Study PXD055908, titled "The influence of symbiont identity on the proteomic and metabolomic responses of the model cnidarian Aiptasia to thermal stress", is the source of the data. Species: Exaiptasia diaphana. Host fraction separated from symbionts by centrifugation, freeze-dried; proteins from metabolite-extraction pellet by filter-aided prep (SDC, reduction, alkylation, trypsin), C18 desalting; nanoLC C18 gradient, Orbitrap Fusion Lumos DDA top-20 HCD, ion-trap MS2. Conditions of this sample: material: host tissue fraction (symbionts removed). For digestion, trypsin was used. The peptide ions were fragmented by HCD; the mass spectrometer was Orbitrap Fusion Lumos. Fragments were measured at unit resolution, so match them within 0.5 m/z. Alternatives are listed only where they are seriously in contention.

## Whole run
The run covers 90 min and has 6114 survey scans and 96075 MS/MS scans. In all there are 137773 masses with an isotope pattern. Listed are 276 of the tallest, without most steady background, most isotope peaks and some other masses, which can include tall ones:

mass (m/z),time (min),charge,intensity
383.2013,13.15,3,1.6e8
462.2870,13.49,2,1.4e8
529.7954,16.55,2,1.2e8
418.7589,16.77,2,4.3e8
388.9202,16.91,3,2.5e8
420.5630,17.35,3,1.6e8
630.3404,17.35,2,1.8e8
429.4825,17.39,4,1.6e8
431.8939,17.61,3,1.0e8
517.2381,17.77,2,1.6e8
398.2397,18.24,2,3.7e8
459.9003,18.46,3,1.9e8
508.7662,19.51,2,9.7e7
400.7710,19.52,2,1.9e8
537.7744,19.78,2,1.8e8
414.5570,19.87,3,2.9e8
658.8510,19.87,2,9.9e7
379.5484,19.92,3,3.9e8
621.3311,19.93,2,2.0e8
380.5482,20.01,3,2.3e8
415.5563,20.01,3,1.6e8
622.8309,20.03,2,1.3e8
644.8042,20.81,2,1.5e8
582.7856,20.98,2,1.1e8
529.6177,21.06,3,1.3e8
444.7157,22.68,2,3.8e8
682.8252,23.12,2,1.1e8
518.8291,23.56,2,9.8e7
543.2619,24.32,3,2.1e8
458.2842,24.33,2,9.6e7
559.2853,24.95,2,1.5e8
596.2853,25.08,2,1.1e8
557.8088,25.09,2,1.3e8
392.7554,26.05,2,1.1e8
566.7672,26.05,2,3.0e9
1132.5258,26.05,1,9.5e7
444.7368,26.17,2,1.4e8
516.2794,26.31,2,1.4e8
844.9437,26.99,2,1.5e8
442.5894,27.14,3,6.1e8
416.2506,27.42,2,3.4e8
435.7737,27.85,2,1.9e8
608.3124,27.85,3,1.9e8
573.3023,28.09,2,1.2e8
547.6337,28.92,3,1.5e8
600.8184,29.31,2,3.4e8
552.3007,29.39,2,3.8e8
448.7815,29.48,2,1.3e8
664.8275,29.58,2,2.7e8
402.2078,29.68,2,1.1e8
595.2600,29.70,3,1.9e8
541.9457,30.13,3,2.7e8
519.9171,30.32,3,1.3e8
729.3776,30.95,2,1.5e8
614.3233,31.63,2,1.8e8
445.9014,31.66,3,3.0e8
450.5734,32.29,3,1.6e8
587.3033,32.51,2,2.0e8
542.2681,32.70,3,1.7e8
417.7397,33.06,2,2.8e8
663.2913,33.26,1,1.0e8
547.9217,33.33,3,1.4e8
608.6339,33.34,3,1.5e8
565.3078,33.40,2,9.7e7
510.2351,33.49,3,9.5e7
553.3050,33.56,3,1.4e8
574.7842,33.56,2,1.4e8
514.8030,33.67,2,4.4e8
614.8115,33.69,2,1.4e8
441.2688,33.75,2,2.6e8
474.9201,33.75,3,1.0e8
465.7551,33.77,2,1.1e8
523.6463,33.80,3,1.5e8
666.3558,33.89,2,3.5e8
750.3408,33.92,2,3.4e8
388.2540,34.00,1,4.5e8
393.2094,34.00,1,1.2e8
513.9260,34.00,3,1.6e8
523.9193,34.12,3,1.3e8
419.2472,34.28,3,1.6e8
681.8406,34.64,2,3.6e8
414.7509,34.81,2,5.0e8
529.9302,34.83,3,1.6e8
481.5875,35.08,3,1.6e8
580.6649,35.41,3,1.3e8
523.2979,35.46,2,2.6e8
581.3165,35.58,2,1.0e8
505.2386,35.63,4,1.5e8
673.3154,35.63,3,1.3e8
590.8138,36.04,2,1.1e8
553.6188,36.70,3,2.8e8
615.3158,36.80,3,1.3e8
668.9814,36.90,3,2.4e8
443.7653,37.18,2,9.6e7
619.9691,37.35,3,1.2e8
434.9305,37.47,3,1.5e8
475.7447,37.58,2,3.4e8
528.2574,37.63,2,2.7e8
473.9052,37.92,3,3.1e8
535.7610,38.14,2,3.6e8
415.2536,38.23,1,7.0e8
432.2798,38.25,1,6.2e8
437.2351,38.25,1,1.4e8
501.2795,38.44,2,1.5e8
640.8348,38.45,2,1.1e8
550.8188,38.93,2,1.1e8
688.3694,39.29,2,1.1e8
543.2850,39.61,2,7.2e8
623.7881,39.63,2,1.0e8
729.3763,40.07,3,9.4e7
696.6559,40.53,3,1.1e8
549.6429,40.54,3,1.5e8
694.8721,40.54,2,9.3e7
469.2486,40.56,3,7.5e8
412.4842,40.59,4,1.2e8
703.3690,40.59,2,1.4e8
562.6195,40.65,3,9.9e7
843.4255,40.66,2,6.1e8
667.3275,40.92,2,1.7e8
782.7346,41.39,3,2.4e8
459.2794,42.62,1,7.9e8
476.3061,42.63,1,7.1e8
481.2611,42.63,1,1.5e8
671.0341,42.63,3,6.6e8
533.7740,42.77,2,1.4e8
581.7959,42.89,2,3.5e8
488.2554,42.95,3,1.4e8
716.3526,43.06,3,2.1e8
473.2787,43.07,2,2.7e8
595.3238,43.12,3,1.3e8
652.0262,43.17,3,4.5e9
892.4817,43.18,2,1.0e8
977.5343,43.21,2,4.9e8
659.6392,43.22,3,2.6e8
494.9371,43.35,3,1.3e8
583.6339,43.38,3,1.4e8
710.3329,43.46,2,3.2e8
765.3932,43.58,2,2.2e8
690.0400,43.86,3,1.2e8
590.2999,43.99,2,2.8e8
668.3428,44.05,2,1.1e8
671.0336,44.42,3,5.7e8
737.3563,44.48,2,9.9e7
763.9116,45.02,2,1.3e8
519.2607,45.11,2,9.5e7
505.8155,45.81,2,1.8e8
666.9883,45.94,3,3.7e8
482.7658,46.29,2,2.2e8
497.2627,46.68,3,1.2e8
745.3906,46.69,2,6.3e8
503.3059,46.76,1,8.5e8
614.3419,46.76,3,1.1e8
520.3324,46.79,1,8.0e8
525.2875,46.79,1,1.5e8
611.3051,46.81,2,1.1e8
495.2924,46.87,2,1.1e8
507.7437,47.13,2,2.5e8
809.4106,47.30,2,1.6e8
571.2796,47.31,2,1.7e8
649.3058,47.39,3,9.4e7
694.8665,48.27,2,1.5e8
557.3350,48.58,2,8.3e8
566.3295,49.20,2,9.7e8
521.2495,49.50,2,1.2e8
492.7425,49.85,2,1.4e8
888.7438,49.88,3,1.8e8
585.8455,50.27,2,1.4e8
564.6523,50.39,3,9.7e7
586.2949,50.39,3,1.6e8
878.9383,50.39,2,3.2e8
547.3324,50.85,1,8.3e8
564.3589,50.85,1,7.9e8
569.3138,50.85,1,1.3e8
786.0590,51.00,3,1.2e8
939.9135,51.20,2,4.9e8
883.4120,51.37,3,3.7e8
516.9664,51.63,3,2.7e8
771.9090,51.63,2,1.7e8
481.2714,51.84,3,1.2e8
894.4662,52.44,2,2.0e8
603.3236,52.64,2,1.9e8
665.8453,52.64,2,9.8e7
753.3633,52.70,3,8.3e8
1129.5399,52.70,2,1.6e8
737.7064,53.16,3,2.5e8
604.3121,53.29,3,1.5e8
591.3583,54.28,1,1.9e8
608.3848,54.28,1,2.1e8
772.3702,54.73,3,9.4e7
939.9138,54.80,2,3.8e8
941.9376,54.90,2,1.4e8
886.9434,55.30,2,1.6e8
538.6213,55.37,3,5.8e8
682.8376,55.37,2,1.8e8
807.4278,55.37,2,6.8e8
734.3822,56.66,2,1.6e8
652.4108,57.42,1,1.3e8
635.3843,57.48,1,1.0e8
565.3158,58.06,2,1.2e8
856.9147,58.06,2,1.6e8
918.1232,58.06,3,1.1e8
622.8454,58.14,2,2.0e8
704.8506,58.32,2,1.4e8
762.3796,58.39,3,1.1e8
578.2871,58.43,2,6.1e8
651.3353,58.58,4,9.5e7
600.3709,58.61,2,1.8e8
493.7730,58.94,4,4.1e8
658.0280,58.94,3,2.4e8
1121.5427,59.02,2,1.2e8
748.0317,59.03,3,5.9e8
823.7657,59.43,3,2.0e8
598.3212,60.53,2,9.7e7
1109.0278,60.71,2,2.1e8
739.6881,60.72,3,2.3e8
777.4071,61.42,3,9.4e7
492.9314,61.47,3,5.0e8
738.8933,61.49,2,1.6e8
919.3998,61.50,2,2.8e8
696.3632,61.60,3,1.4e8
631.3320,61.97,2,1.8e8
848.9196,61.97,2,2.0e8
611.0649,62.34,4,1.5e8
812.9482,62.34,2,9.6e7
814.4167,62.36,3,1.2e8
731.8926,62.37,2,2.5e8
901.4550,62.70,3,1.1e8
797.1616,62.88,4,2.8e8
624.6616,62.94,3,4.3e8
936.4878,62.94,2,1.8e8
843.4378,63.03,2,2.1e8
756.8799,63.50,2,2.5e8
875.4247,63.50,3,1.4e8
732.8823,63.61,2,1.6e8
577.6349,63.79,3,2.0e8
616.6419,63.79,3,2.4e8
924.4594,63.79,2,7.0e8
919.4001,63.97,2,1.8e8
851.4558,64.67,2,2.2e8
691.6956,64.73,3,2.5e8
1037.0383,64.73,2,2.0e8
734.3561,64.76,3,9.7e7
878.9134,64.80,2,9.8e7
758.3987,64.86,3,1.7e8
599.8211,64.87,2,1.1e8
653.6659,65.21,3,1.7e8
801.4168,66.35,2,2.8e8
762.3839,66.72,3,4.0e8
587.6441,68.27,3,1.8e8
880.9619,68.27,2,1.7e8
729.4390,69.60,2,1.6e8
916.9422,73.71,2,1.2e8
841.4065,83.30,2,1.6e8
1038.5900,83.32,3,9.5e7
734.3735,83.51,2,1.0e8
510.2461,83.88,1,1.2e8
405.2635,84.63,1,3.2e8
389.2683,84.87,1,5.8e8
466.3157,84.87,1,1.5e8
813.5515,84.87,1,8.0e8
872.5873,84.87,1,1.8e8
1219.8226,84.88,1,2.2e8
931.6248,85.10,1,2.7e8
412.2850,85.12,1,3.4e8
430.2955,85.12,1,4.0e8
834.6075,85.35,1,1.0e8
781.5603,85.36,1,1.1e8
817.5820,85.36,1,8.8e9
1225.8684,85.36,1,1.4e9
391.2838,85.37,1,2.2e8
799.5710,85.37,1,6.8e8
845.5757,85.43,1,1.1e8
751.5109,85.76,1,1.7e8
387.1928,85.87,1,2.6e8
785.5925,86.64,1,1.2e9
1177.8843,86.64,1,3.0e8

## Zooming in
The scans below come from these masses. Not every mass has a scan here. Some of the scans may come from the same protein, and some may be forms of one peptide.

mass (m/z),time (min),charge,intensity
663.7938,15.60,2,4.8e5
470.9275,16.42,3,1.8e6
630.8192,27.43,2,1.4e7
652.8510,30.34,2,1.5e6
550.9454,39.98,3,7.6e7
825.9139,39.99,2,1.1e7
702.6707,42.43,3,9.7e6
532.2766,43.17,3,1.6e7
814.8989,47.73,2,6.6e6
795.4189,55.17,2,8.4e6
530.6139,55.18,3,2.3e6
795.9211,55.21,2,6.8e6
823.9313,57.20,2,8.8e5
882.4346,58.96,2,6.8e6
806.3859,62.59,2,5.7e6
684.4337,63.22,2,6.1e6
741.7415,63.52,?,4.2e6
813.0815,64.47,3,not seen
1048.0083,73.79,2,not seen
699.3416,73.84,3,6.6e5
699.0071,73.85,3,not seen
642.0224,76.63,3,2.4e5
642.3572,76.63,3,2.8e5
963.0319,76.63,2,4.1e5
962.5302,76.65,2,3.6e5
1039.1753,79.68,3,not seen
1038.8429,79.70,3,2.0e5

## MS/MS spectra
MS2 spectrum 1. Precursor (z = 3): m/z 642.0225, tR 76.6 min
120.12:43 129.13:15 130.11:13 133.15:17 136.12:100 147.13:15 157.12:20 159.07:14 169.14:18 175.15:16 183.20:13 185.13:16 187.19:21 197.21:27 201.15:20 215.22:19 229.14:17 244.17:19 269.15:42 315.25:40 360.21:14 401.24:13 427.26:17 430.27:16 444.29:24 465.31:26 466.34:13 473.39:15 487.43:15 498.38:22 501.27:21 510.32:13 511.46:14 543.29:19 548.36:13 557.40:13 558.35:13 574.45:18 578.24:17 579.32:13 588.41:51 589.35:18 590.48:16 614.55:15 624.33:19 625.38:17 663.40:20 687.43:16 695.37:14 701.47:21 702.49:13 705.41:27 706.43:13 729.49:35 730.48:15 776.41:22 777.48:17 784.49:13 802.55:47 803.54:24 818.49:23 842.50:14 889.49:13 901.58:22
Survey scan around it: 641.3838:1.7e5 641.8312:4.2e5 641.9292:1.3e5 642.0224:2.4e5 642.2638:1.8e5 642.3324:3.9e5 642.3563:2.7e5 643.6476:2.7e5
Assigned peaks: [(175.15, "y1 +R"), (487.43, "y4 +QAI"), (588.41, "y5 +T"), (701.47, "y6 +I"), (802.55, "y7 +T"), (901.58, "y8 +V"), (185.13, "b2 +AL"), (614.55, "b6"), (784.49, "y7-H2O"), (695.37, "b7-H2O"), (157.12, "a2 or y1-H2O"), (244.17, "a3 or y4(2+)"), (120.12, "F immonium"), (136.12, "Y immonium"), (589.35, "y5 isotope"), (803.54, "y7 isotope")]
Leading candidate: ALSLNDVYFVTITQAIR
Confidence: 0.99
Other possibilities: none found

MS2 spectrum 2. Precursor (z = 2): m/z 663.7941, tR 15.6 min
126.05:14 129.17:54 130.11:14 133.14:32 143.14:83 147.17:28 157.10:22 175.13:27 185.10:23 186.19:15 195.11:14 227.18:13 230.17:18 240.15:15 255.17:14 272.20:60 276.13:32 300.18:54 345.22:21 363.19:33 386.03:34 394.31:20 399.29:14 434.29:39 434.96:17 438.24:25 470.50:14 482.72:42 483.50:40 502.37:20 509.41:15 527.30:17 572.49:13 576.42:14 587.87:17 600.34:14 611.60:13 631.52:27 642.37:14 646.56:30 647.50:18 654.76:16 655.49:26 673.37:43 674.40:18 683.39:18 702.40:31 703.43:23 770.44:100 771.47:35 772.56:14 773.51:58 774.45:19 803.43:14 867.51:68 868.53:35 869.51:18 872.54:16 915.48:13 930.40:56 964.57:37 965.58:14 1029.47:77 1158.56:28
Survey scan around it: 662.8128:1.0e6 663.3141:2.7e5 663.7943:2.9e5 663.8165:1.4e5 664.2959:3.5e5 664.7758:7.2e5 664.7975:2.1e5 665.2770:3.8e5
Assigned peaks: [(147.17, "y1 +K"), (576.42, "y5"), (673.37, "y6 +P"), (770.44, "y7 +P"), (386.03, "y7(2+)"), (867.51, "y8 +P"), (434.29, "y8(2+)"), (964.57, "y9 +P"), (482.72, "y9(2+)"), (276.13, "b2 +C(cam)D"), (363.19, "b3 +S"), (129.17, "y1-H2O"), (230.17, "y2-H2O"), (345.22, "b3-H2O"), (133.14, "a1"), (654.76, "precursor-H2O(2+)"), (674.40, "y6 isotope"), (771.47, "y7 isotope"), (868.53, "y8 isotope"), (965.58, "y9 isotope")]
Leading candidate: C(cam)DSPPPPPAC(cam)TK
Confidence: 0.99
Other possibilities: none found

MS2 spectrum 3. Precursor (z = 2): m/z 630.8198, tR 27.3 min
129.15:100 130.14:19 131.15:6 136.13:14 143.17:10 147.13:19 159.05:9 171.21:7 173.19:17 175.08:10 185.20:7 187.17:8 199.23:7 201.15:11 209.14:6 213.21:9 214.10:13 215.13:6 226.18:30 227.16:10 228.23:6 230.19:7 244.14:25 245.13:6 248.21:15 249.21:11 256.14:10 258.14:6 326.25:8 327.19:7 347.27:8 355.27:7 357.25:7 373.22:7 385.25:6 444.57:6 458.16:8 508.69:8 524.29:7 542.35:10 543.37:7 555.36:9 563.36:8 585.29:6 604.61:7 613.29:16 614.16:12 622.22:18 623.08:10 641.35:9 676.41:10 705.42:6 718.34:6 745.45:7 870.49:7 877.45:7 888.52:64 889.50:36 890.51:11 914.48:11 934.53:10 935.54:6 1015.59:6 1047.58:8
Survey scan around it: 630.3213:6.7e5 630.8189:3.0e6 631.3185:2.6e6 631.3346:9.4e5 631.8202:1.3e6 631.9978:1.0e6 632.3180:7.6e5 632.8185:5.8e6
Assigned peaks: [(147.13, "y1 +K"), (248.21, "y2 +T"), (347.27, "y3 +V"), (563.36, "y5 +SE"), (676.41, "y6 +I"), (888.52, "y8 +PD"), (245.13, "b2 +(ac)-SD"), (373.22, "b3 +K"), (585.29, "b5 +PD"), (914.48, "b8 +ISE"), (129.15, "y1-H2O"), (230.19, "y2-H2O"), (870.49, "y8-H2O"), (355.27, "b3-H2O"), (889.50, "y8 isotope")]
Leading candidate: (ac)-SDKPDISEVTK
Confidence: 0.99
Other possibilities: none found

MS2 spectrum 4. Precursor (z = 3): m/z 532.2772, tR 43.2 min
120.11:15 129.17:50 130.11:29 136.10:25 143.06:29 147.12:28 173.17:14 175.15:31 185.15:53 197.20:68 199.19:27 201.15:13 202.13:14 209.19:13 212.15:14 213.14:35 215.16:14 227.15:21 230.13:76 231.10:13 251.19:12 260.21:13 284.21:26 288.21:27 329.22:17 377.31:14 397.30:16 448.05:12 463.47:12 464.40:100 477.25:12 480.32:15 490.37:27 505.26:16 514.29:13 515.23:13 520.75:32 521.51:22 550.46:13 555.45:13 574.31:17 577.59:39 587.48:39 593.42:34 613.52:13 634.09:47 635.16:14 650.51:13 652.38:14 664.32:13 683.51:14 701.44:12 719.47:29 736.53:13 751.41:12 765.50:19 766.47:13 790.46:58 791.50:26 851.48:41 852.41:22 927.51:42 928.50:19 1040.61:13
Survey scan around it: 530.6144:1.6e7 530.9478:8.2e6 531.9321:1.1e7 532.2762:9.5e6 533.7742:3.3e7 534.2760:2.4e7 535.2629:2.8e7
Assigned peaks: [(175.15, "y1 +R"), (377.31, "y3 +SD"), (490.37, "y4 +I"), (719.47, "y6 +ND"), (790.46, "y7 +A"), (927.51, "y8 +H"), (464.40, "y8(2+)"), (1040.61, "y9 +I"), (520.75, "y9(2+)"), (577.59, "y10(2+) +L"), (634.09, "y11(2+) +L"), (683.51, "y12(2+) +V"), (230.13, "b2 +DN"), (329.22, "b3 +V"), (555.45, "b5 +LL"), (701.44, "y6-H2O"), (212.15, "b2-H2O"), (213.14, "b2-NH3"), (650.51, "b6-H2O"), (202.13, "a2"), (791.50, "y7 isotope"), (928.50, "y8 isotope")]
Leading candidate: DNVLLIHANDISDR
Confidence: 0.99
Other possibilities: none found

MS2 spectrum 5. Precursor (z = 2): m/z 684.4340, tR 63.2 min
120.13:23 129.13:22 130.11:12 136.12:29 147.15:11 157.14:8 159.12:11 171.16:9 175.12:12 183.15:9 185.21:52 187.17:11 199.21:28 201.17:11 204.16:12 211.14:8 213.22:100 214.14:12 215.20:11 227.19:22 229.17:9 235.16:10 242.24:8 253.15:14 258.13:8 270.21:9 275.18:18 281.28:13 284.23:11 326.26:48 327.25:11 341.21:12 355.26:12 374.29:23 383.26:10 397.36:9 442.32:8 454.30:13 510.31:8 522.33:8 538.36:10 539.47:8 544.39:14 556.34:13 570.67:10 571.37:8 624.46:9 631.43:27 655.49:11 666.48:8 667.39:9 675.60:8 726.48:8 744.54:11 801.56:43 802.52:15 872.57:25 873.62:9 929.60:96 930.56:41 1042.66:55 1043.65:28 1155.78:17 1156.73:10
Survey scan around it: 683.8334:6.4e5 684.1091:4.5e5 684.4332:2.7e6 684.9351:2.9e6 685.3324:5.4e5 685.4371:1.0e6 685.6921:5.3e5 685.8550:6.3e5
Assigned peaks: [(147.15, "y1 +K"), (204.16, "y2 +G"), (275.18, "y3 +A"), (374.29, "y4 +V"), (544.39, "y6 +GI"), (631.43, "y7 +S"), (744.54, "y8 +L"), (801.56, "y9 +G"), (872.57, "y10 +A"), (929.60, "y11 +G"), (1042.66, "y12 +L"), (1155.78, "y13 +I"), (213.22, "b2 +VL"), (326.26, "b3 +I"), (624.46, "b7"), (129.13, "y1-H2O"), (187.17, "y2-NH3"), (726.48, "y8-H2O"), (185.21, "a2"), (675.60, "precursor-H2O(2+)"), (802.52, "y9 isotope"), (873.62, "y10 isotope"), (930.56, "y11 isotope"), (1043.65, "y12 isotope"), (1156.73, "y13 isotope")]
Leading candidate: VLILGAGLSGIVAGK
Confidence: 0.99
Other possibilities: none found

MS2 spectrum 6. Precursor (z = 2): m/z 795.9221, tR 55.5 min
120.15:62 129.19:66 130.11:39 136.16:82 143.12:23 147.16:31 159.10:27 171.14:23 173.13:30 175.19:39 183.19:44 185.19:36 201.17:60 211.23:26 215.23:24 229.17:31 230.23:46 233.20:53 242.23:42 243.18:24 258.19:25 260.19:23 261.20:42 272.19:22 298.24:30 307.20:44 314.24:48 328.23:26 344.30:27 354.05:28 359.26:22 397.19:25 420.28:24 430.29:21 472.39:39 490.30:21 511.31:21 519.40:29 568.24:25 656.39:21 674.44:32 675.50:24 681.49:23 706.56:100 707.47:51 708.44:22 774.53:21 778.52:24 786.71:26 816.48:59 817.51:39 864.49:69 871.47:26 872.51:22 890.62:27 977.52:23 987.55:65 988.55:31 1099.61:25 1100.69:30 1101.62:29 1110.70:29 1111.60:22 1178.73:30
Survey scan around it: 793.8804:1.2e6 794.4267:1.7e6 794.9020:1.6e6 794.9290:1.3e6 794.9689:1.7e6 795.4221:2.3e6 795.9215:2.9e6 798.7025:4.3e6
Assigned peaks: [(147.16, "y1 +K"), (307.20, "y2 +C(cam)"), (420.28, "y3 +I"), (519.40, "y4 +V"), (816.48, "y7 +PAE"), (987.55, "y9 +GN"), (1100.69, "y10 +I"), (261.20, "b2 +LF"), (490.30, "b4 +TQ"), (774.53, "b7 +IGN"), (871.47, "b8 +P"), (129.19, "y1-H2O"), (656.39, "y12-H2O(2+)"), (344.30, "b3-H2O"), (472.39, "b4-H2O"), (233.20, "a2"), (786.71, "precursor-H2O(2+)"), (120.15, "F immonium"), (817.51, "y7 isotope"), (988.55, "y9 isotope")]
Leading candidate: LFTQIGNPAEVIC(cam)K isolated at M+1
Confidence: 0.99
Other possibilities: none found

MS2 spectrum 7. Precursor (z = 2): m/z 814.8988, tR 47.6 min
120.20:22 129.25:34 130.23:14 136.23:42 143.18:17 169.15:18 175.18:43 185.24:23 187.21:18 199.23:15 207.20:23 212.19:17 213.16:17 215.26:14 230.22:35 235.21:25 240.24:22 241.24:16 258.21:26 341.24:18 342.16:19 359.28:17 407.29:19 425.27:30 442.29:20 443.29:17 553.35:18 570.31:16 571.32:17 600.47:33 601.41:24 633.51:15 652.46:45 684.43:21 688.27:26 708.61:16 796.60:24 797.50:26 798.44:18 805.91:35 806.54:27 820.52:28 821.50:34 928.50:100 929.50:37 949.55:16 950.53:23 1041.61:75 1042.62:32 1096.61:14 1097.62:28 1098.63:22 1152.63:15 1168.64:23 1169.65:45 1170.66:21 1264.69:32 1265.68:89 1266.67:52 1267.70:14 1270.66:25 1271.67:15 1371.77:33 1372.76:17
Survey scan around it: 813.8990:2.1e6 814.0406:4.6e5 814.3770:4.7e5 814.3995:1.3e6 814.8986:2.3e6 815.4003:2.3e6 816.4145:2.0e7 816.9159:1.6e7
Assigned peaks: [(175.18, "y1 +R"), (652.46, "y5"), (928.50, "y7 +IY"), (1041.61, "y8 +L"), (1169.65, "y9 +Q"), (1270.66, "y10 +T"), (1371.77, "y11 +T"), (258.21, "b2 +QE"), (359.28, "b3 +T"), (1152.63, "y9-NH3"), (240.24, "b2-H2O"), (341.24, "b3-H2O"), (342.16, "b3-NH3"), (442.29, "b4-H2O"), (570.31, "b5-H2O"), (571.32, "b5-NH3"), (684.43, "b6-NH3"), (797.50, "b7-NH3"), (230.22, "a2"), (949.55, "a8"), (805.91, "precursor-H2O(2+)"), (120.20, "F immonium"), (136.23, "Y immonium"), (929.50, "y7 isotope"), (1042.62, "y8 isotope"), (1170.66, "y9 isotope"), (1271.67, "y10 isotope"), (1372.76, "y11 isotope")]
Leading candidate: QETTQLIYSNFER
Confidence: 0.99
Other possibilities: none found

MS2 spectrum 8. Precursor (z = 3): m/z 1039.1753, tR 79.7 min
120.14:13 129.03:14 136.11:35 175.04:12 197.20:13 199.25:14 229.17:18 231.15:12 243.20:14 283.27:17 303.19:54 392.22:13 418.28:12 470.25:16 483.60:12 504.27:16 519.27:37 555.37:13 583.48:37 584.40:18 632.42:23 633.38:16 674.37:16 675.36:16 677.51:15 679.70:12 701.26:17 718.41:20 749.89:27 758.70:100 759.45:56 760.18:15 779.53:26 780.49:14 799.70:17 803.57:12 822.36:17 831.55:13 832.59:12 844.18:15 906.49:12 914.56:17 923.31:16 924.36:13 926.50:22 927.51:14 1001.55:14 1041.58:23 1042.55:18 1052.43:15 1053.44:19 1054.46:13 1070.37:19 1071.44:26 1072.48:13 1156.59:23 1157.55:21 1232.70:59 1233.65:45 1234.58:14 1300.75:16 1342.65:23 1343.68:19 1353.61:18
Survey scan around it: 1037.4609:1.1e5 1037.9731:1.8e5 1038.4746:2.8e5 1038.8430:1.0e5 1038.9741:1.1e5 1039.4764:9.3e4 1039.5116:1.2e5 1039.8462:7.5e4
Assigned peaks: [(175.04, "y1 +R"), (303.19, "y2 +Q"), (418.28, "y3 +D"), (519.27, "y4 +T"), (632.42, "y5 +I"), (779.53, "y6 +F"), (926.50, "y7 +F"), (1041.58, "y8 +D"), (1156.59, "y9 +D"), (1342.65, "y11 +GE"), (470.25, "b4"), (583.48, "b5 +L"), (914.56, "b8 +PFS"), (1300.75, "b12"), (822.36, "b15(2+) +ITE"), (906.49, "b17-H2O(2+)"), (120.14, "F immonium"), (584.40, "b5 isotope"), (780.49, "y6 isotope"), (927.51, "y7 isotope"), (1042.55, "y8 isotope"), (1157.55, "y9 isotope"), (1343.68, "y11 isotope")]
Leading candidate: KVELLPFSSLEGITEEGEDDFFITDQR isolated at M+1
Confidence: 0.99
Other possibilities: none found

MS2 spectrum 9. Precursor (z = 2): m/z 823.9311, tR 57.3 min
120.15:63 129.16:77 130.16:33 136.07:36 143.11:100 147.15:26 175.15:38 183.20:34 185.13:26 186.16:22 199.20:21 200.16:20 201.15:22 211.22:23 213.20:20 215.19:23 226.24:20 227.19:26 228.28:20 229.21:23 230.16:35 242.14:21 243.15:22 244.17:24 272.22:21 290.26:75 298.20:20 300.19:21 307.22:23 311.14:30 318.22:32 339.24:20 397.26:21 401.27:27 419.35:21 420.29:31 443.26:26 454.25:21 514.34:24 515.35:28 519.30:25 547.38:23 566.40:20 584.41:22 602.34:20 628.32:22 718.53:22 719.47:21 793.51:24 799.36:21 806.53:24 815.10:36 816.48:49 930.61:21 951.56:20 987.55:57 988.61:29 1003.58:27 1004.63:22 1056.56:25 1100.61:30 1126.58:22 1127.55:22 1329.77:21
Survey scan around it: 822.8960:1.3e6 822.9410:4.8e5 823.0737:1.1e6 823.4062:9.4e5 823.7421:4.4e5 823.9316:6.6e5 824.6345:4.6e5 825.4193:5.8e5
Assigned peaks: [(147.15, "y1 +K"), (307.22, "y2 +C(cam)"), (420.29, "y3 +I"), (519.30, "y4 +V"), (816.48, "y7 +PAE"), (930.61, "y8 +N"), (987.55, "y9 +G"), (1100.61, "y10 +I"), (1329.77, "y12 +TQ"), (318.22, "b2 +(cam)-LF"), (419.35, "b3 +T"), (547.38, "b4 +Q"), (129.16, "y1-H2O"), (300.19, "b2-H2O"), (401.27, "b3-H2O"), (143.11, "a1"), (290.26, "a2"), (815.10, "precursor-H2O(2+)"), (120.15, "F immonium"), (988.61, "y9 isotope")]
Leading candidate: (cam)-LFTQIGNPAEVIC(cam)K
Confidence: 0.60
Other possibilities: none found

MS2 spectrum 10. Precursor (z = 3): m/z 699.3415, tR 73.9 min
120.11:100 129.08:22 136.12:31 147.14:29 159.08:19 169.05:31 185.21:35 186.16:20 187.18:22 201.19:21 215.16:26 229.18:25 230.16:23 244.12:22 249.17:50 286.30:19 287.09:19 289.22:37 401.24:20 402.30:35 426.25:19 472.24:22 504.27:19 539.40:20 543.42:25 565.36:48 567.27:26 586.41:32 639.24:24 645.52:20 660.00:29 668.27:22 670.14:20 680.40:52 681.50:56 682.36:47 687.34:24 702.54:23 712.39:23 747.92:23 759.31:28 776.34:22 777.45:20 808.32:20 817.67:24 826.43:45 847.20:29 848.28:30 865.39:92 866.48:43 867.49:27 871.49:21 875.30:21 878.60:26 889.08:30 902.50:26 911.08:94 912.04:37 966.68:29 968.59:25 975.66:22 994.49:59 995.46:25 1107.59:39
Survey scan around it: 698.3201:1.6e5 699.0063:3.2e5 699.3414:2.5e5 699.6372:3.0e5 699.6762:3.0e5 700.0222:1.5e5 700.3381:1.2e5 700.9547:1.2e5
Assigned peaks: [(289.22, "y3 +GGR"), (402.30, "y4 +I"), (565.36, "y5 +Y"), (680.40, "y6 +D"), (808.32, "y7 +Q"), (865.39, "y8 +G"), (994.49, "y9 +E"), (1107.59, "y10 +L"), (287.09, "b3 +DNG"), (776.34, "b7"), (215.16, "y2-NH3"), (759.31, "b7-NH3"), (871.49, "b8-H2O"), (120.11, "F immonium"), (136.12, "Y immonium"), (866.48, "y8 isotope"), (995.46, "y9 isotope")]
Leading candidate: DNGINDFLVLEGQDYIGGR isolated at M+1
Confidence: 0.99
Other possibilities: none found

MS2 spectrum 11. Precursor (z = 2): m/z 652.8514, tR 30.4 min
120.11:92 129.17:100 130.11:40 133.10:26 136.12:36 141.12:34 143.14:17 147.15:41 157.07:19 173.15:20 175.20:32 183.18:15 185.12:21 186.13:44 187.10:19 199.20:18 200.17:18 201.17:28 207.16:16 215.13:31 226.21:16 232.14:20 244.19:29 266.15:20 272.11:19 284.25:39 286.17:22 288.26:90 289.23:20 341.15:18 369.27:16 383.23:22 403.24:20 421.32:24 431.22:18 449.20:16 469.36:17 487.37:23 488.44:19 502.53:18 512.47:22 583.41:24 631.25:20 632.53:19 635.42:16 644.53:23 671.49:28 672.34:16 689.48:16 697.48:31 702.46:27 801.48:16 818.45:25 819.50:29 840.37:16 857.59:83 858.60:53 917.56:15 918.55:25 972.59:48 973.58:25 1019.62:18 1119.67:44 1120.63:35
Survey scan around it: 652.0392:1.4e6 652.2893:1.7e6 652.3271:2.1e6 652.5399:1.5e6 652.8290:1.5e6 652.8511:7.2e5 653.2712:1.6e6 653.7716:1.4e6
Assigned peaks: [(175.20, "y1 +R"), (288.26, "y2 +I"), (403.24, "y3 +D"), (702.46, "y6 +AVE"), (801.48, "y7 +V"), (972.59, "y9 +GN"), (1119.67, "y10 +F"), (186.13, "b1 +(cam)-K"), (120.11, "F immonium"), (973.58, "y9 isotope"), (1120.63, "y10 isotope")]
Leading candidate: (cam)-KFGNVAVEDIR
Confidence: 0.60
Other possibilities: K(cam)FGNVAVEDIR, 0.25
Same sequence; the site is what is uncertain.

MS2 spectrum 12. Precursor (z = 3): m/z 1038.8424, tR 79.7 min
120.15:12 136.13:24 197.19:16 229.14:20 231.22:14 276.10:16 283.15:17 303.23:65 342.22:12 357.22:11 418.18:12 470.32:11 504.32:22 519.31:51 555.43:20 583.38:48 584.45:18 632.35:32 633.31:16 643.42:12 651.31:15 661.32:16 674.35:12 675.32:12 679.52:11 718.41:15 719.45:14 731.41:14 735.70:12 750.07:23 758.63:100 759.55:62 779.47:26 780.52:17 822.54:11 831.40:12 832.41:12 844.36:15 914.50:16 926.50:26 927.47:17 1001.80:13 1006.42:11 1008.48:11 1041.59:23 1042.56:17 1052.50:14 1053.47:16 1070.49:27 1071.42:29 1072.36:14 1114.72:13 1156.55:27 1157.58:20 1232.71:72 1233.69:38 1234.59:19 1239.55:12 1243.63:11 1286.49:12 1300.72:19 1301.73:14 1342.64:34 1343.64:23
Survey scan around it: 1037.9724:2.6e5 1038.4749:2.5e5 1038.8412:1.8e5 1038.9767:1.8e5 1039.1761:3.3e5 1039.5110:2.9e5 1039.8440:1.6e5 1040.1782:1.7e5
Assigned peaks: [(303.23, "y2 +QR"), (418.18, "y3 +D"), (519.31, "y4 +T"), (632.35, "y5 +I"), (779.47, "y6 +F"), (926.50, "y7 +F"), (1041.59, "y8 +D"), (1156.55, "y9 +D"), (643.42, "y10(2+) +E"), (1342.64, "y11 +G"), (357.22, "b3 +KVE"), (470.32, "b4 +L"), (583.38, "b5 +L"), (914.50, "b8 +PFS"), (1114.72, "b10 +SL"), (1243.63, "b11 +E"), (1300.72, "b12 +G"), (822.54, "b15(2+) +ITE"), (555.43, "a5"), (120.15, "F immonium"), (584.45, "b5 isotope"), (633.31, "y5 isotope"), (780.52, "y6 isotope"), (927.47, "y7 isotope"), (1042.56, "y8 isotope"), (1157.58, "y9 isotope"), (1301.73, "b12 isotope"), (1343.64, "y11 isotope")]
Leading candidate: KVELLPFSSLEGITEEGEDDFFITDQR
Confidence: 0.99
Other possibilities: none found

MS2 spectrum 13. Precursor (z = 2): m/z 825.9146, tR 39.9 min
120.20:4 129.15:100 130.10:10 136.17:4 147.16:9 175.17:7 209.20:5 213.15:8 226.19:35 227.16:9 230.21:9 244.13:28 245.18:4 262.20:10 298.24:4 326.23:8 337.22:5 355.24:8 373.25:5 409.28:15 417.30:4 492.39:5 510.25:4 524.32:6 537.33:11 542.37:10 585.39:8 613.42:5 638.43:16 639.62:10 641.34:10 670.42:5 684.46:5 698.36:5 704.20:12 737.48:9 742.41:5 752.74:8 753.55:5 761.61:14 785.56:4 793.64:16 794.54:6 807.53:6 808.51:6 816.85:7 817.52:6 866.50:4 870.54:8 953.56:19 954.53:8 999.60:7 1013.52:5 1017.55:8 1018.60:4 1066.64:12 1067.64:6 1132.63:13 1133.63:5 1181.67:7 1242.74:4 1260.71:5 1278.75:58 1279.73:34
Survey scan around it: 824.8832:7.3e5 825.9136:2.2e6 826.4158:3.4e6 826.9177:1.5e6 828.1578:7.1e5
Compared with scan 3, this peptide measures about 390.19 Da heavier. The peaks in common include scan 3's b3, b5 and y1. Shifted by that mass: that scan's y2 to 638.43 (y5 here), y3 to 737.48 (y6 here), y5 to 953.56 (y8 here), y6 to 1066.64 (y9 here), y8 to 1278.75 (y11 here).
Assigned peaks: [(147.16, "y1 +K"), (262.20, "y2 +D"), (409.28, "y3 +F"), (537.33, "y4 +K"), (638.43, "y5 +T"), (737.48, "y6 +V"), (866.50, "y7 +E"), (953.56, "y8 +S"), (1066.64, "y9 +I"), (1181.67, "y10 +D"), (1278.75, "y11 +P"), (704.20, "y12(2+) +K"), (761.61, "y13(2+) +D"), (373.25, "b3 +(ac)-SDK"), (585.39, "b5 +PD"), (698.36, "b6 +I"), (785.56, "b7 +S"), (1013.52, "b9 +EV"), (1242.74, "b11 +TK"), (129.15, "y1-H2O"), (244.13, "y2-H2O"), (1260.71, "y11-H2O"), (355.24, "b3-H2O"), (670.42, "a6"), (120.20, "F immonium"), (954.53, "y8 isotope"), (1067.64, "y9 isotope"), (1279.73, "y11 isotope")]
Leading candidate: (ac)-SDKPDISEVTKFDK
Confidence: 0.99
Other possibilities: none found

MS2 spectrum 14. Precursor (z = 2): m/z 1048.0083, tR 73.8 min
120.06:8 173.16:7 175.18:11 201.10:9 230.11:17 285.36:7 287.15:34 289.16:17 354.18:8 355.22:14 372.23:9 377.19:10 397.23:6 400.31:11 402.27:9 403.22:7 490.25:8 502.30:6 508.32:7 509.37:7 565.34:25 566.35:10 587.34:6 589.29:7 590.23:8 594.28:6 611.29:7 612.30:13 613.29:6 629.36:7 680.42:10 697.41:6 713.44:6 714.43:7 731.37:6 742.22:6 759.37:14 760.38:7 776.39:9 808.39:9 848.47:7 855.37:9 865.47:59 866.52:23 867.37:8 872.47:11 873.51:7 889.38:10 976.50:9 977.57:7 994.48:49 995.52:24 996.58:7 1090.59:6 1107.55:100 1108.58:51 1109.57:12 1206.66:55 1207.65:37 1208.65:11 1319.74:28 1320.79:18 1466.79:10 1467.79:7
Assigned peaks: [(175.18, "y1 +R"), (289.16, "y3 +GG"), (402.27, "y4 +I"), (565.34, "y5 +Y"), (680.42, "y6 +D"), (808.39, "y7 +Q"), (865.47, "y8 +G"), (994.48, "y9 +E"), (1107.55, "y10 +L"), (1206.66, "y11 +V"), (1319.74, "y12 +L"), (1466.79, "y13 +F"), (230.11, "b2 +DN"), (287.15, "b3 +G"), (400.31, "b4 +I"), (629.36, "b6 +ND"), (776.39, "b7 +F"), (889.38, "b8 +L"), (976.50, "y9-H2O"), (1090.59, "y10-NH3"), (611.29, "b6-H2O"), (612.30, "b6-NH3"), (759.37, "b7-NH3"), (872.47, "b8-NH3"), (372.23, "a4"), (120.06, "F immonium"), (566.35, "y5 isotope"), (613.29, "b6-NH3 isotope"), (760.38, "b7-NH3 isotope"), (866.52, "y8 isotope"), (873.51, "b8-NH3 isotope"), (995.52, "y9 isotope"), (1108.58, "y10 isotope"), (1207.65, "y11 isotope"), (1320.79, "y12 isotope"), (1467.79, "y13 isotope")]
Leading candidate: DNGINDFLVLEGQDYIGGR
Confidence: 0.99
Other possibilities: none found

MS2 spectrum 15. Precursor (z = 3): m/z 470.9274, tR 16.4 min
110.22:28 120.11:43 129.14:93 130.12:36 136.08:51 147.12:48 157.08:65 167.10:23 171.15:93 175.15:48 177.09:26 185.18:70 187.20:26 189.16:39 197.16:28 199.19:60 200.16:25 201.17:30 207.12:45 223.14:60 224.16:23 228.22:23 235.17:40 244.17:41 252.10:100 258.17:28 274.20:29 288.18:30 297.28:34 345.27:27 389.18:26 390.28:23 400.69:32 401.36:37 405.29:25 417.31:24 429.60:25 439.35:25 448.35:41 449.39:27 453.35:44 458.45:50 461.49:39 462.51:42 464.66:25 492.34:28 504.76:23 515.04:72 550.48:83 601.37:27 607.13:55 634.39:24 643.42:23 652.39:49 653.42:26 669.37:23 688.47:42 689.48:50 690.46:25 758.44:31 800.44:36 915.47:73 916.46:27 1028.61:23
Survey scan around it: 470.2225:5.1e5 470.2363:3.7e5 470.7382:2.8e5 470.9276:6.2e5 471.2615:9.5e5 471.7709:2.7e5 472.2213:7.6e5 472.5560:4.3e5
Assigned peaks: [(175.15, "y1 +R"), (800.44, "y7"), (400.69, "y7(2+)"), (915.47, "y8 +D"), (458.45, "y8(2+)"), (1028.61, "y9 +I"), (515.04, "y9(2+)"), (550.48, "y10(2+) +A"), (607.13, "y11(2+) +I"), (405.29, "y11(3+)"), (199.19, "b2 +VV"), (171.15, "a2"), (110.22, "H immonium"), (916.46, "y8 isotope")]
Leading candidate: VVIAIDGSEHSKR
Confidence: 0.99
Other possibilities: none found

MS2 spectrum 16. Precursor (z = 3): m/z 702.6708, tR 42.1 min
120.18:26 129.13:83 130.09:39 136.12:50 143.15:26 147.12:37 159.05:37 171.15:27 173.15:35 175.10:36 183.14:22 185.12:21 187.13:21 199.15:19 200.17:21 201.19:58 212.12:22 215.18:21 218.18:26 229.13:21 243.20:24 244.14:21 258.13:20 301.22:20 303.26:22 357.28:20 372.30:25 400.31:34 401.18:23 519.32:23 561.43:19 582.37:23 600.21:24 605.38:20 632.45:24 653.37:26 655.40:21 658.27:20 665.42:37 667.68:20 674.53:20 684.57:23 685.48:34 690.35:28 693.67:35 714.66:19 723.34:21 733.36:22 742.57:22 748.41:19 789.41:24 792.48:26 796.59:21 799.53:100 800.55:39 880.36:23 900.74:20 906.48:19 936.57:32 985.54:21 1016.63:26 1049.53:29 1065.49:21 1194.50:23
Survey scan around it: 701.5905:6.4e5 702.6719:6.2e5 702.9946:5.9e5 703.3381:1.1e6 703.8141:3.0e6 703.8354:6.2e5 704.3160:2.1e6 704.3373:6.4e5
Assigned peaks: [(147.12, "y1 +K"), (218.18, "y2 +A"), (799.53, "y7"), (400.31, "y7(2+)"), (665.42, "y17(3+)"), (632.45, "b5"), (792.48, "b6 +C(cam)"), (1065.49, "b9 +SGE"), (1194.50, "b10 +E"), (880.36, "b15(2+)"), (129.13, "y1-H2O"), (200.17, "y2-H2O"), (201.19, "y2-NH3"), (685.48, "y6-NH3"), (183.14, "a2"), (120.18, "F immonium"), (800.55, "y7 isotope")]
Leading candidate: LPNC(cam)FC(cam)SGEEIPNKLEAK
Confidence: 0.99
Other possibilities: none found

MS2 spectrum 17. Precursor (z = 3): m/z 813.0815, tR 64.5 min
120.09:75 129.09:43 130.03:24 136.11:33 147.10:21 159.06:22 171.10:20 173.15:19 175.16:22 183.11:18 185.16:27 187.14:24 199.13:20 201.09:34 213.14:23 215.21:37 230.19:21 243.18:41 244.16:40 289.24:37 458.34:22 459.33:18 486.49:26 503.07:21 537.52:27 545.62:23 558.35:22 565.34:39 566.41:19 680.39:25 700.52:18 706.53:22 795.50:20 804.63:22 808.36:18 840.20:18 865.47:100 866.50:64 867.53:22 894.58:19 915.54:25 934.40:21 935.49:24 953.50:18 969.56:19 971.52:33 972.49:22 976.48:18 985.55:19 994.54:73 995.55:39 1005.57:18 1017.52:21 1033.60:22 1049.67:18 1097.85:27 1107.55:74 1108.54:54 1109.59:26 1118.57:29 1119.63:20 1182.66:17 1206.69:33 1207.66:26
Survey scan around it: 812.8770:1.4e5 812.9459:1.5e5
Compared with scan 14, the neutral mass is about 342.22 Da heavier. The peaks in common include scan 14's y3, y5, y6, y7, y8, y9, y10 and y11. Moved by the same mass: scan 14's b6 to 971.52 (b9 here), b7 to 1118.57 (b10 here).
Assigned peaks: [(175.16, "y1 +R"), (289.24, "y3 +GG"), (565.34, "y5 +YI"), (680.39, "y6 +D"), (808.36, "y7 +Q"), (865.47, "y8 +G"), (994.54, "y9 +E"), (1107.55, "y10 +L"), (1206.69, "y11 +V"), (215.21, "b2 +TL"), (458.34, "b4 +KD"), (971.52, "b9"), (486.49, "b9(2+)"), (1118.57, "b10 +F"), (976.48, "y9-H2O"), (953.50, "b9-H2O"), (187.14, "a2"), (120.09, "F immonium"), (136.11, "Y immonium"), (566.41, "y5 isotope"), (866.50, "y8 isotope"), (972.49, "b9 isotope"), (995.55, "y9 isotope"), (1108.54, "y10 isotope"), (1119.63, "b10 isotope"), (1207.66, "y11 isotope")]
Leading candidate: TLKDNGINDFLVLEGQDYIGGR
Confidence: 0.99
Other possibilities: none found

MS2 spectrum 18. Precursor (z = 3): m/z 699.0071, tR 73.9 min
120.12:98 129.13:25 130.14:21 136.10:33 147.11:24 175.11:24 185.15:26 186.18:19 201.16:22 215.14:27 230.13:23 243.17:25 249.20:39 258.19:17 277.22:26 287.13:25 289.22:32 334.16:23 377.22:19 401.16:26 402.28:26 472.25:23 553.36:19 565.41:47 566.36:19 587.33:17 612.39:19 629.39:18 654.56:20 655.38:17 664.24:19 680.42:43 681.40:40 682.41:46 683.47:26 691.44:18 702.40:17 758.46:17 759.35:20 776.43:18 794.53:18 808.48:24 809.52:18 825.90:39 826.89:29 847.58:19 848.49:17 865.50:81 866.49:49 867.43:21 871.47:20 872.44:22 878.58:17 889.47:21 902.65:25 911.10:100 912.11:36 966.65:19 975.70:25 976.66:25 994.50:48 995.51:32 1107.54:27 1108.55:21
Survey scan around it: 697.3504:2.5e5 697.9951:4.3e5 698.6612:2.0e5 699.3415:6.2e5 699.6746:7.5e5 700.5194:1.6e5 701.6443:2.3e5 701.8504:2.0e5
The same neutral mass as scan 14, at another charge and at about the same time. Shared peaks include that scan's y3, y4, y5, y6, y7, y8, y9 and y10.
Assigned peaks: [(175.11, "y1 +R"), (289.22, "y3 +GG"), (402.28, "y4 +I"), (565.41, "y5 +Y"), (680.42, "y6 +D"), (808.48, "y7 +Q"), (865.50, "y8 +G"), (994.50, "y9 +E"), (1107.54, "y10 +L"), (230.13, "b2 +DN"), (287.13, "b3 +G"), (629.39, "b6 +IND"), (776.43, "b7 +F"), (889.47, "b8 +L"), (847.58, "b15(2+)"), (215.14, "y2-NH3"), (758.46, "b7-H2O"), (759.35, "b7-NH3"), (871.47, "b8-H2O"), (872.44, "b8-NH3"), (120.12, "F immonium"), (136.10, "Y immonium"), (566.36, "y5 isotope"), (866.49, "y8 isotope"), (995.51, "y9 isotope"), (1108.55, "y10 isotope")]
Leading candidate: DNGINDFLVLEGQDYIGGR
Confidence: 0.99
Other possibilities: none found

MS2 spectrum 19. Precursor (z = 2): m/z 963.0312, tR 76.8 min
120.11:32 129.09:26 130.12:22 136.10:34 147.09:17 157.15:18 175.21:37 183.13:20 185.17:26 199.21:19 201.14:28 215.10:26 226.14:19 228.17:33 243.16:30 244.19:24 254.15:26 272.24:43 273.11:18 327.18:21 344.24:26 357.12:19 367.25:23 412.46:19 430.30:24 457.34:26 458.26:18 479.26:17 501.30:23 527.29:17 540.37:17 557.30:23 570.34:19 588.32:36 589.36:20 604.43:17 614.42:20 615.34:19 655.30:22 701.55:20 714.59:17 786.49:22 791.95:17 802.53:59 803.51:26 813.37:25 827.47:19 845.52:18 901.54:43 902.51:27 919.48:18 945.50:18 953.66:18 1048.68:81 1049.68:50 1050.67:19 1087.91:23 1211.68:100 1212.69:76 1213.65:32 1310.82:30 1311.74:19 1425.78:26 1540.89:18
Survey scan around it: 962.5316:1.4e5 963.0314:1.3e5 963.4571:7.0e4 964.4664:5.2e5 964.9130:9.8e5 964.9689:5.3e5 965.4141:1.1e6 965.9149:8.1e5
Assigned peaks: [(175.21, "y1 +R"), (588.32, "y5"), (701.55, "y6 +I"), (802.53, "y7 +T"), (901.54, "y8 +V"), (1048.68, "y9 +F"), (1211.68, "y10 +Y"), (1310.82, "y11 +V"), (1425.78, "y12 +D"), (185.17, "b2 +AL"), (272.24, "b3 +S"), (614.42, "b6 +LND"), (570.34, "y5-H2O"), (254.15, "b3-H2O"), (367.25, "b4-H2O"), (157.15, "a2 or y1-H2O"), (953.66, "precursor-H2O(2+)"), (120.11, "F immonium"), (136.10, "Y immonium"), (803.51, "y7 isotope"), (902.51, "y8 isotope"), (1049.68, "y9 isotope"), (1212.69, "y10 isotope"), (1311.74, "y11 isotope")]
Leading candidate: ALSLNDVYFVTITQAIR isolated at M+1
Confidence: 0.95
Other possibilities: none found

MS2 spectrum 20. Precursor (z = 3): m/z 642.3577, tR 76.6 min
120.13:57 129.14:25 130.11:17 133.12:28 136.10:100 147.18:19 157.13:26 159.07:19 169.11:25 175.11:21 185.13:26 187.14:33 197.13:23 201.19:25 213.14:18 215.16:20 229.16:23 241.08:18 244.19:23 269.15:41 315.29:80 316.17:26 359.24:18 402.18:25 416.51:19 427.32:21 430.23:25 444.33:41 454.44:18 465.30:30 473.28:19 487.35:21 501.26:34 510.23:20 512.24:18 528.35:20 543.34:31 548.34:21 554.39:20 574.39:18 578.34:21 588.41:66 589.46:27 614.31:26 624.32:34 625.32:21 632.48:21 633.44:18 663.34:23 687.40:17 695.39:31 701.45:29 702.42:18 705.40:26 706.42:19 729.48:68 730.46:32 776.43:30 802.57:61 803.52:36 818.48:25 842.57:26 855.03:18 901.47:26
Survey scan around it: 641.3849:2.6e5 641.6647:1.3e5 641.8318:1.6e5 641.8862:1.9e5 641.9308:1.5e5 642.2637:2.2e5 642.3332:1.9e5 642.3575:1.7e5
Assigned peaks: [(175.11, "y1 +R"), (359.24, "y3 +AI"), (487.35, "y4 +Q"), (588.41, "y5 +T"), (701.45, "y6 +I"), (802.57, "y7 +T"), (901.47, "y8 +V"), (185.13, "b2 +AL"), (614.31, "b6"), (512.24, "b9(2+) +VYF"), (695.39, "b7-H2O"), (157.13, "a2 or y1-H2O"), (244.19, "a3 or y4(2+)"), (120.13, "F immonium"), (136.10, "Y immonium"), (589.46, "y5 isotope"), (803.52, "y7 isotope")]
Leading candidate: ALSLNDVYFVTITQAIR isolated at M+1
Confidence: 0.99
Other possibilities: none found

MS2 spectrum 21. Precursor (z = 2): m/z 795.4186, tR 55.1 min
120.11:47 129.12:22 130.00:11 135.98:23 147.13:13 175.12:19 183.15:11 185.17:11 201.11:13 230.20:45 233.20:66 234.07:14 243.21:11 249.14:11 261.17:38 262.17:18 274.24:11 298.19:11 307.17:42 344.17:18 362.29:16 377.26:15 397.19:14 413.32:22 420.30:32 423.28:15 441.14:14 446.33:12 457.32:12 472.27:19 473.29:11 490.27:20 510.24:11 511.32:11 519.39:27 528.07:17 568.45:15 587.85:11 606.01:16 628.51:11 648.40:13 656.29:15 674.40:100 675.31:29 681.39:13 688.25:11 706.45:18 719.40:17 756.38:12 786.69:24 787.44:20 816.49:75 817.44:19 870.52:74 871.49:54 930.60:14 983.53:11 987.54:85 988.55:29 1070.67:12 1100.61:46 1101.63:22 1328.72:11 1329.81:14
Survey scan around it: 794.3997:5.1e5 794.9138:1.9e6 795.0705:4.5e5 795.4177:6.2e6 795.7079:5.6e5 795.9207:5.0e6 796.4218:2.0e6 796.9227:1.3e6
Assigned peaks: [(147.13, "y1 +K"), (307.17, "y2 +C(cam)"), (420.30, "y3 +I"), (519.39, "y4 +V"), (648.40, "y5 +E"), (719.40, "y6 +A"), (816.49, "y7 +P"), (930.60, "y8 +N"), (987.54, "y9 +G"), (1100.61, "y10 +I"), (1329.81, "y12 +TQ"), (261.17, "b2 +LF"), (362.29, "b3 +T"), (490.27, "b4 +Q"), (129.12, "y1-H2O"), (243.21, "b2-H2O"), (344.17, "b3-H2O"), (472.27, "b4-H2O"), (756.38, "b7-H2O"), (233.20, "a2"), (786.69, "precursor-H2O(2+)"), (120.11, "F immonium"), (817.44, "y7 isotope"), (988.55, "y9 isotope"), (1101.63, "y10 isotope")]
Leading candidate: LFTQIGNPAEVIC(cam)K
Confidence: 0.99
Other possibilities: none found

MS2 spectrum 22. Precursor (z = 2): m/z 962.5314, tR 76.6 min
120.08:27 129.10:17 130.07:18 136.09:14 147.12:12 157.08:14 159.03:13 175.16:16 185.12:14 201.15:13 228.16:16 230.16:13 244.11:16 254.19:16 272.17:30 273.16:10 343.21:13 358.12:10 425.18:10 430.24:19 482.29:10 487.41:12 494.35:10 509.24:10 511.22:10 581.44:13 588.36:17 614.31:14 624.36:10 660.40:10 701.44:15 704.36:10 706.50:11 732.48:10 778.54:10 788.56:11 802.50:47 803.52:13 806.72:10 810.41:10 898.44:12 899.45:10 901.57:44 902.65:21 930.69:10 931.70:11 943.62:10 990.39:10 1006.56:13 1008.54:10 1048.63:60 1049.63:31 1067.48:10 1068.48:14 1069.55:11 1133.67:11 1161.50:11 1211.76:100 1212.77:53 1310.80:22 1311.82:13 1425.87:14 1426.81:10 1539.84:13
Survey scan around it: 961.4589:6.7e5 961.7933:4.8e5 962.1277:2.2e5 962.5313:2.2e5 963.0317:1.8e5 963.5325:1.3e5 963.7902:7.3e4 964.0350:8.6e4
The same neutral mass as scan 1, in a different charge state and at about the same time. Recurring here: that scan's b2, b6, y1, y4, y5, y6, y7 and y8.
Assigned peaks: [(175.16, "y1 +R"), (487.41, "y4 +QAI"), (588.36, "y5 +T"), (701.44, "y6 +I"), (802.50, "y7 +T"), (901.57, "y8 +V"), (1048.63, "y9 +F"), (1211.76, "y10 +Y"), (1310.80, "y11 +V"), (1425.87, "y12 +D"), (1539.84, "y13 +N"), (185.12, "b2 +AL"), (272.17, "b3 +S"), (614.31, "b6 +LND"), (254.19, "b3-H2O"), (482.29, "b5-NH3"), (1006.56, "b9-NH3"), (244.11, "a3"), (157.08, "y1-H2O or a2"), (120.08, "F immonium"), (136.09, "Y immonium"), (803.52, "y7 isotope"), (902.65, "y8 isotope"), (1049.63, "y9 isotope"), (1212.77, "y10 isotope"), (1311.82, "y11 isotope"), (1426.81, "y12 isotope")]
Leading candidate: ALSLNDVYFVTITQAIR
Confidence: 0.99
Other possibilities: none found

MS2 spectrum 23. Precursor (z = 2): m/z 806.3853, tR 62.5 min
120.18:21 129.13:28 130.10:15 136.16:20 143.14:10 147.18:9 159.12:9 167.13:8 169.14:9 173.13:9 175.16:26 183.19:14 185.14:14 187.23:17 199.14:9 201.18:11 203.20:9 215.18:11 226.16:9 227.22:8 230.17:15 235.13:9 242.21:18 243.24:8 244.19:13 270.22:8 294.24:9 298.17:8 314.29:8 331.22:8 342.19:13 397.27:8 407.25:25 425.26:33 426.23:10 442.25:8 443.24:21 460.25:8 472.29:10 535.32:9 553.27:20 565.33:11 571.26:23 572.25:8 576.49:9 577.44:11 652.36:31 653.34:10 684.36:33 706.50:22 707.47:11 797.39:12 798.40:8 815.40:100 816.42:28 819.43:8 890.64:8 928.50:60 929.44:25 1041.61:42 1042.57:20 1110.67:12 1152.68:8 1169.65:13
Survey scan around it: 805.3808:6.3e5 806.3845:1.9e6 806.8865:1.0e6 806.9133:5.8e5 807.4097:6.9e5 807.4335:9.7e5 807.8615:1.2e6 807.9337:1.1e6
Compared with scan 7, this peptide measures about 17.03 Da lighter. Shared peaks include scan 7's y1, y5, y7, y8 and y9. Moved by the same mass: that scan's b3 to 342.19.
Assigned peaks: [(175.16, "y1 +R"), (565.33, "y4 +NFE"), (652.36, "y5 +S"), (815.40, "y6 +Y"), (928.50, "y7 +I"), (1041.61, "y8 +L"), (1169.65, "y9 +Q"), (342.19, "b3 +(pyro)-QET"), (443.24, "b4 +T"), (571.26, "b5 +Q"), (684.36, "b6 +L"), (425.26, "b4-H2O"), (553.27, "b5-H2O"), (314.29, "a3"), (120.18, "F immonium"), (136.16, "Y immonium"), (572.25, "b5 isotope"), (653.34, "y5 isotope"), (816.42, "y6 isotope"), (929.44, "y7 isotope"), (1042.57, "y8 isotope")]
Leading candidate: (pyro)-QETTQLIYSNFER
Confidence: 0.99
Other possibilities: none found

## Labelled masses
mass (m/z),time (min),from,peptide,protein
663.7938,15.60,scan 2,C(cam)DSPPPPPAC(cam)TK,NodB homology domain-containing protein (A0A913WZ03)
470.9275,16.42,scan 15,VVIAIDGSEHSKR,UspA domain-containing protein (A0A913Y067)
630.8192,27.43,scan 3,(ac)-SDKPDISEVTK,TFIIS N-terminal domain-containing protein (A0A913XQG6)
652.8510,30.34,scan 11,(cam)-KFGNVAVEDIR (site uncertain),NodB homology domain-containing protein (A0A913WZ03)
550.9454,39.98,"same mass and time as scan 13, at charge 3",(ac)-SDKPDISEVTKFDK,TFIIS N-terminal domain-containing protein (A0A913XQG6)
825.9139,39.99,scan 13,(ac)-SDKPDISEVTKFDK,TFIIS N-terminal domain-containing protein (A0A913XQG6)
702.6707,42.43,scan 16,LPNC(cam)FC(cam)SGEEIPNKLEAK,NodB homology domain-containing protein (A0A913WZ03)
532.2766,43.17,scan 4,DNVLLIHANDISDR,UspA domain-containing protein (A0A913Y067)
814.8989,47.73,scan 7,QETTQLIYSNFER,NodB homology domain-containing protein (A0A913WZ03)
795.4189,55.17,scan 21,LFTQIGNPAEVIC(cam)K,UspA domain-containing protein (A0A913Y067)
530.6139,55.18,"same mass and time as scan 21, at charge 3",LFTQIGNPAEVIC(cam)K,UspA domain-containing protein (A0A913Y067)
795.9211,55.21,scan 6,LFTQIGNPAEVIC(cam)K isolated at M+1,UspA domain-containing protein (A0A913Y067)
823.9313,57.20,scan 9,(cam)-LFTQIGNPAEVIC(cam)K (uncertain),"UspA domain-containing protein (A0A913Y067), if the peptide is right"
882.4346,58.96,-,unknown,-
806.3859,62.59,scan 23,(pyro)-QETTQLIYSNFER,NodB homology domain-containing protein (A0A913WZ03)
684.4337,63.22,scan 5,VLILGAGLSGIVAGK,Amine oxidase (A0A913Y257)
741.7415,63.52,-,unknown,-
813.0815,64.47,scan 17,TLKDNGINDFLVLEGQDYIGGR,Amine oxidase (A0A913Y257)
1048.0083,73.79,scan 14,DNGINDFLVLEGQDYIGGR,Amine oxidase (A0A913Y257)
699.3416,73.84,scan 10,DNGINDFLVLEGQDYIGGR isolated at M+1,Amine oxidase (A0A913Y257)
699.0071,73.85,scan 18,DNGINDFLVLEGQDYIGGR,Amine oxidase (A0A913Y257)
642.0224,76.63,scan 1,ALSLNDVYFVTITQAIR,NodB homology domain-containing protein (A0A913WZ03)
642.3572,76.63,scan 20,ALSLNDVYFVTITQAIR isolated at M+1,NodB homology domain-containing protein (A0A913WZ03)
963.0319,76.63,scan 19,ALSLNDVYFVTITQAIR isolated at M+1,NodB homology domain-containing protein (A0A913WZ03)
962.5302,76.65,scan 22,ALSLNDVYFVTITQAIR,NodB homology domain-containing protein (A0A913WZ03)
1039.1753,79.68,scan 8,KVELLPFSSLEGITEEGEDDFFITDQR isolated at M+1,Amine oxidase (A0A913Y257)
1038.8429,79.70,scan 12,KVELLPFSSLEGITEEGEDDFFITDQR,Amine oxidase (A0A913Y257)

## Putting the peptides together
- Scans 1, 2, 7, 11, 16, 19, 20, 22 and 23: 5 peptides of NodB homology domain-containing protein (A0A913WZ03). These scans cover residues 36-53, 152-162, 259-271, 304-320 and 339-350 of its 389 residues.
- Scans 3 and 13: 2 peptides of TFIIS N-terminal domain-containing protein (A0A913XQG6). These scans cover residues 2-15 of its 504 residues.
- Scans 4, 6, 15 and 21: 3 peptides of UspA domain-containing protein (A0A913Y067). These scans cover residues 14-26, 40-53 and 99-112 of its 171 residues. Scan 9 may belong here too.
- Scans 5, 8, 10, 12, 14, 17 and 18: 4 peptides of Amine oxidase (A0A913Y257). These scans cover residues 33-69 and 191-217 of its 494 residues.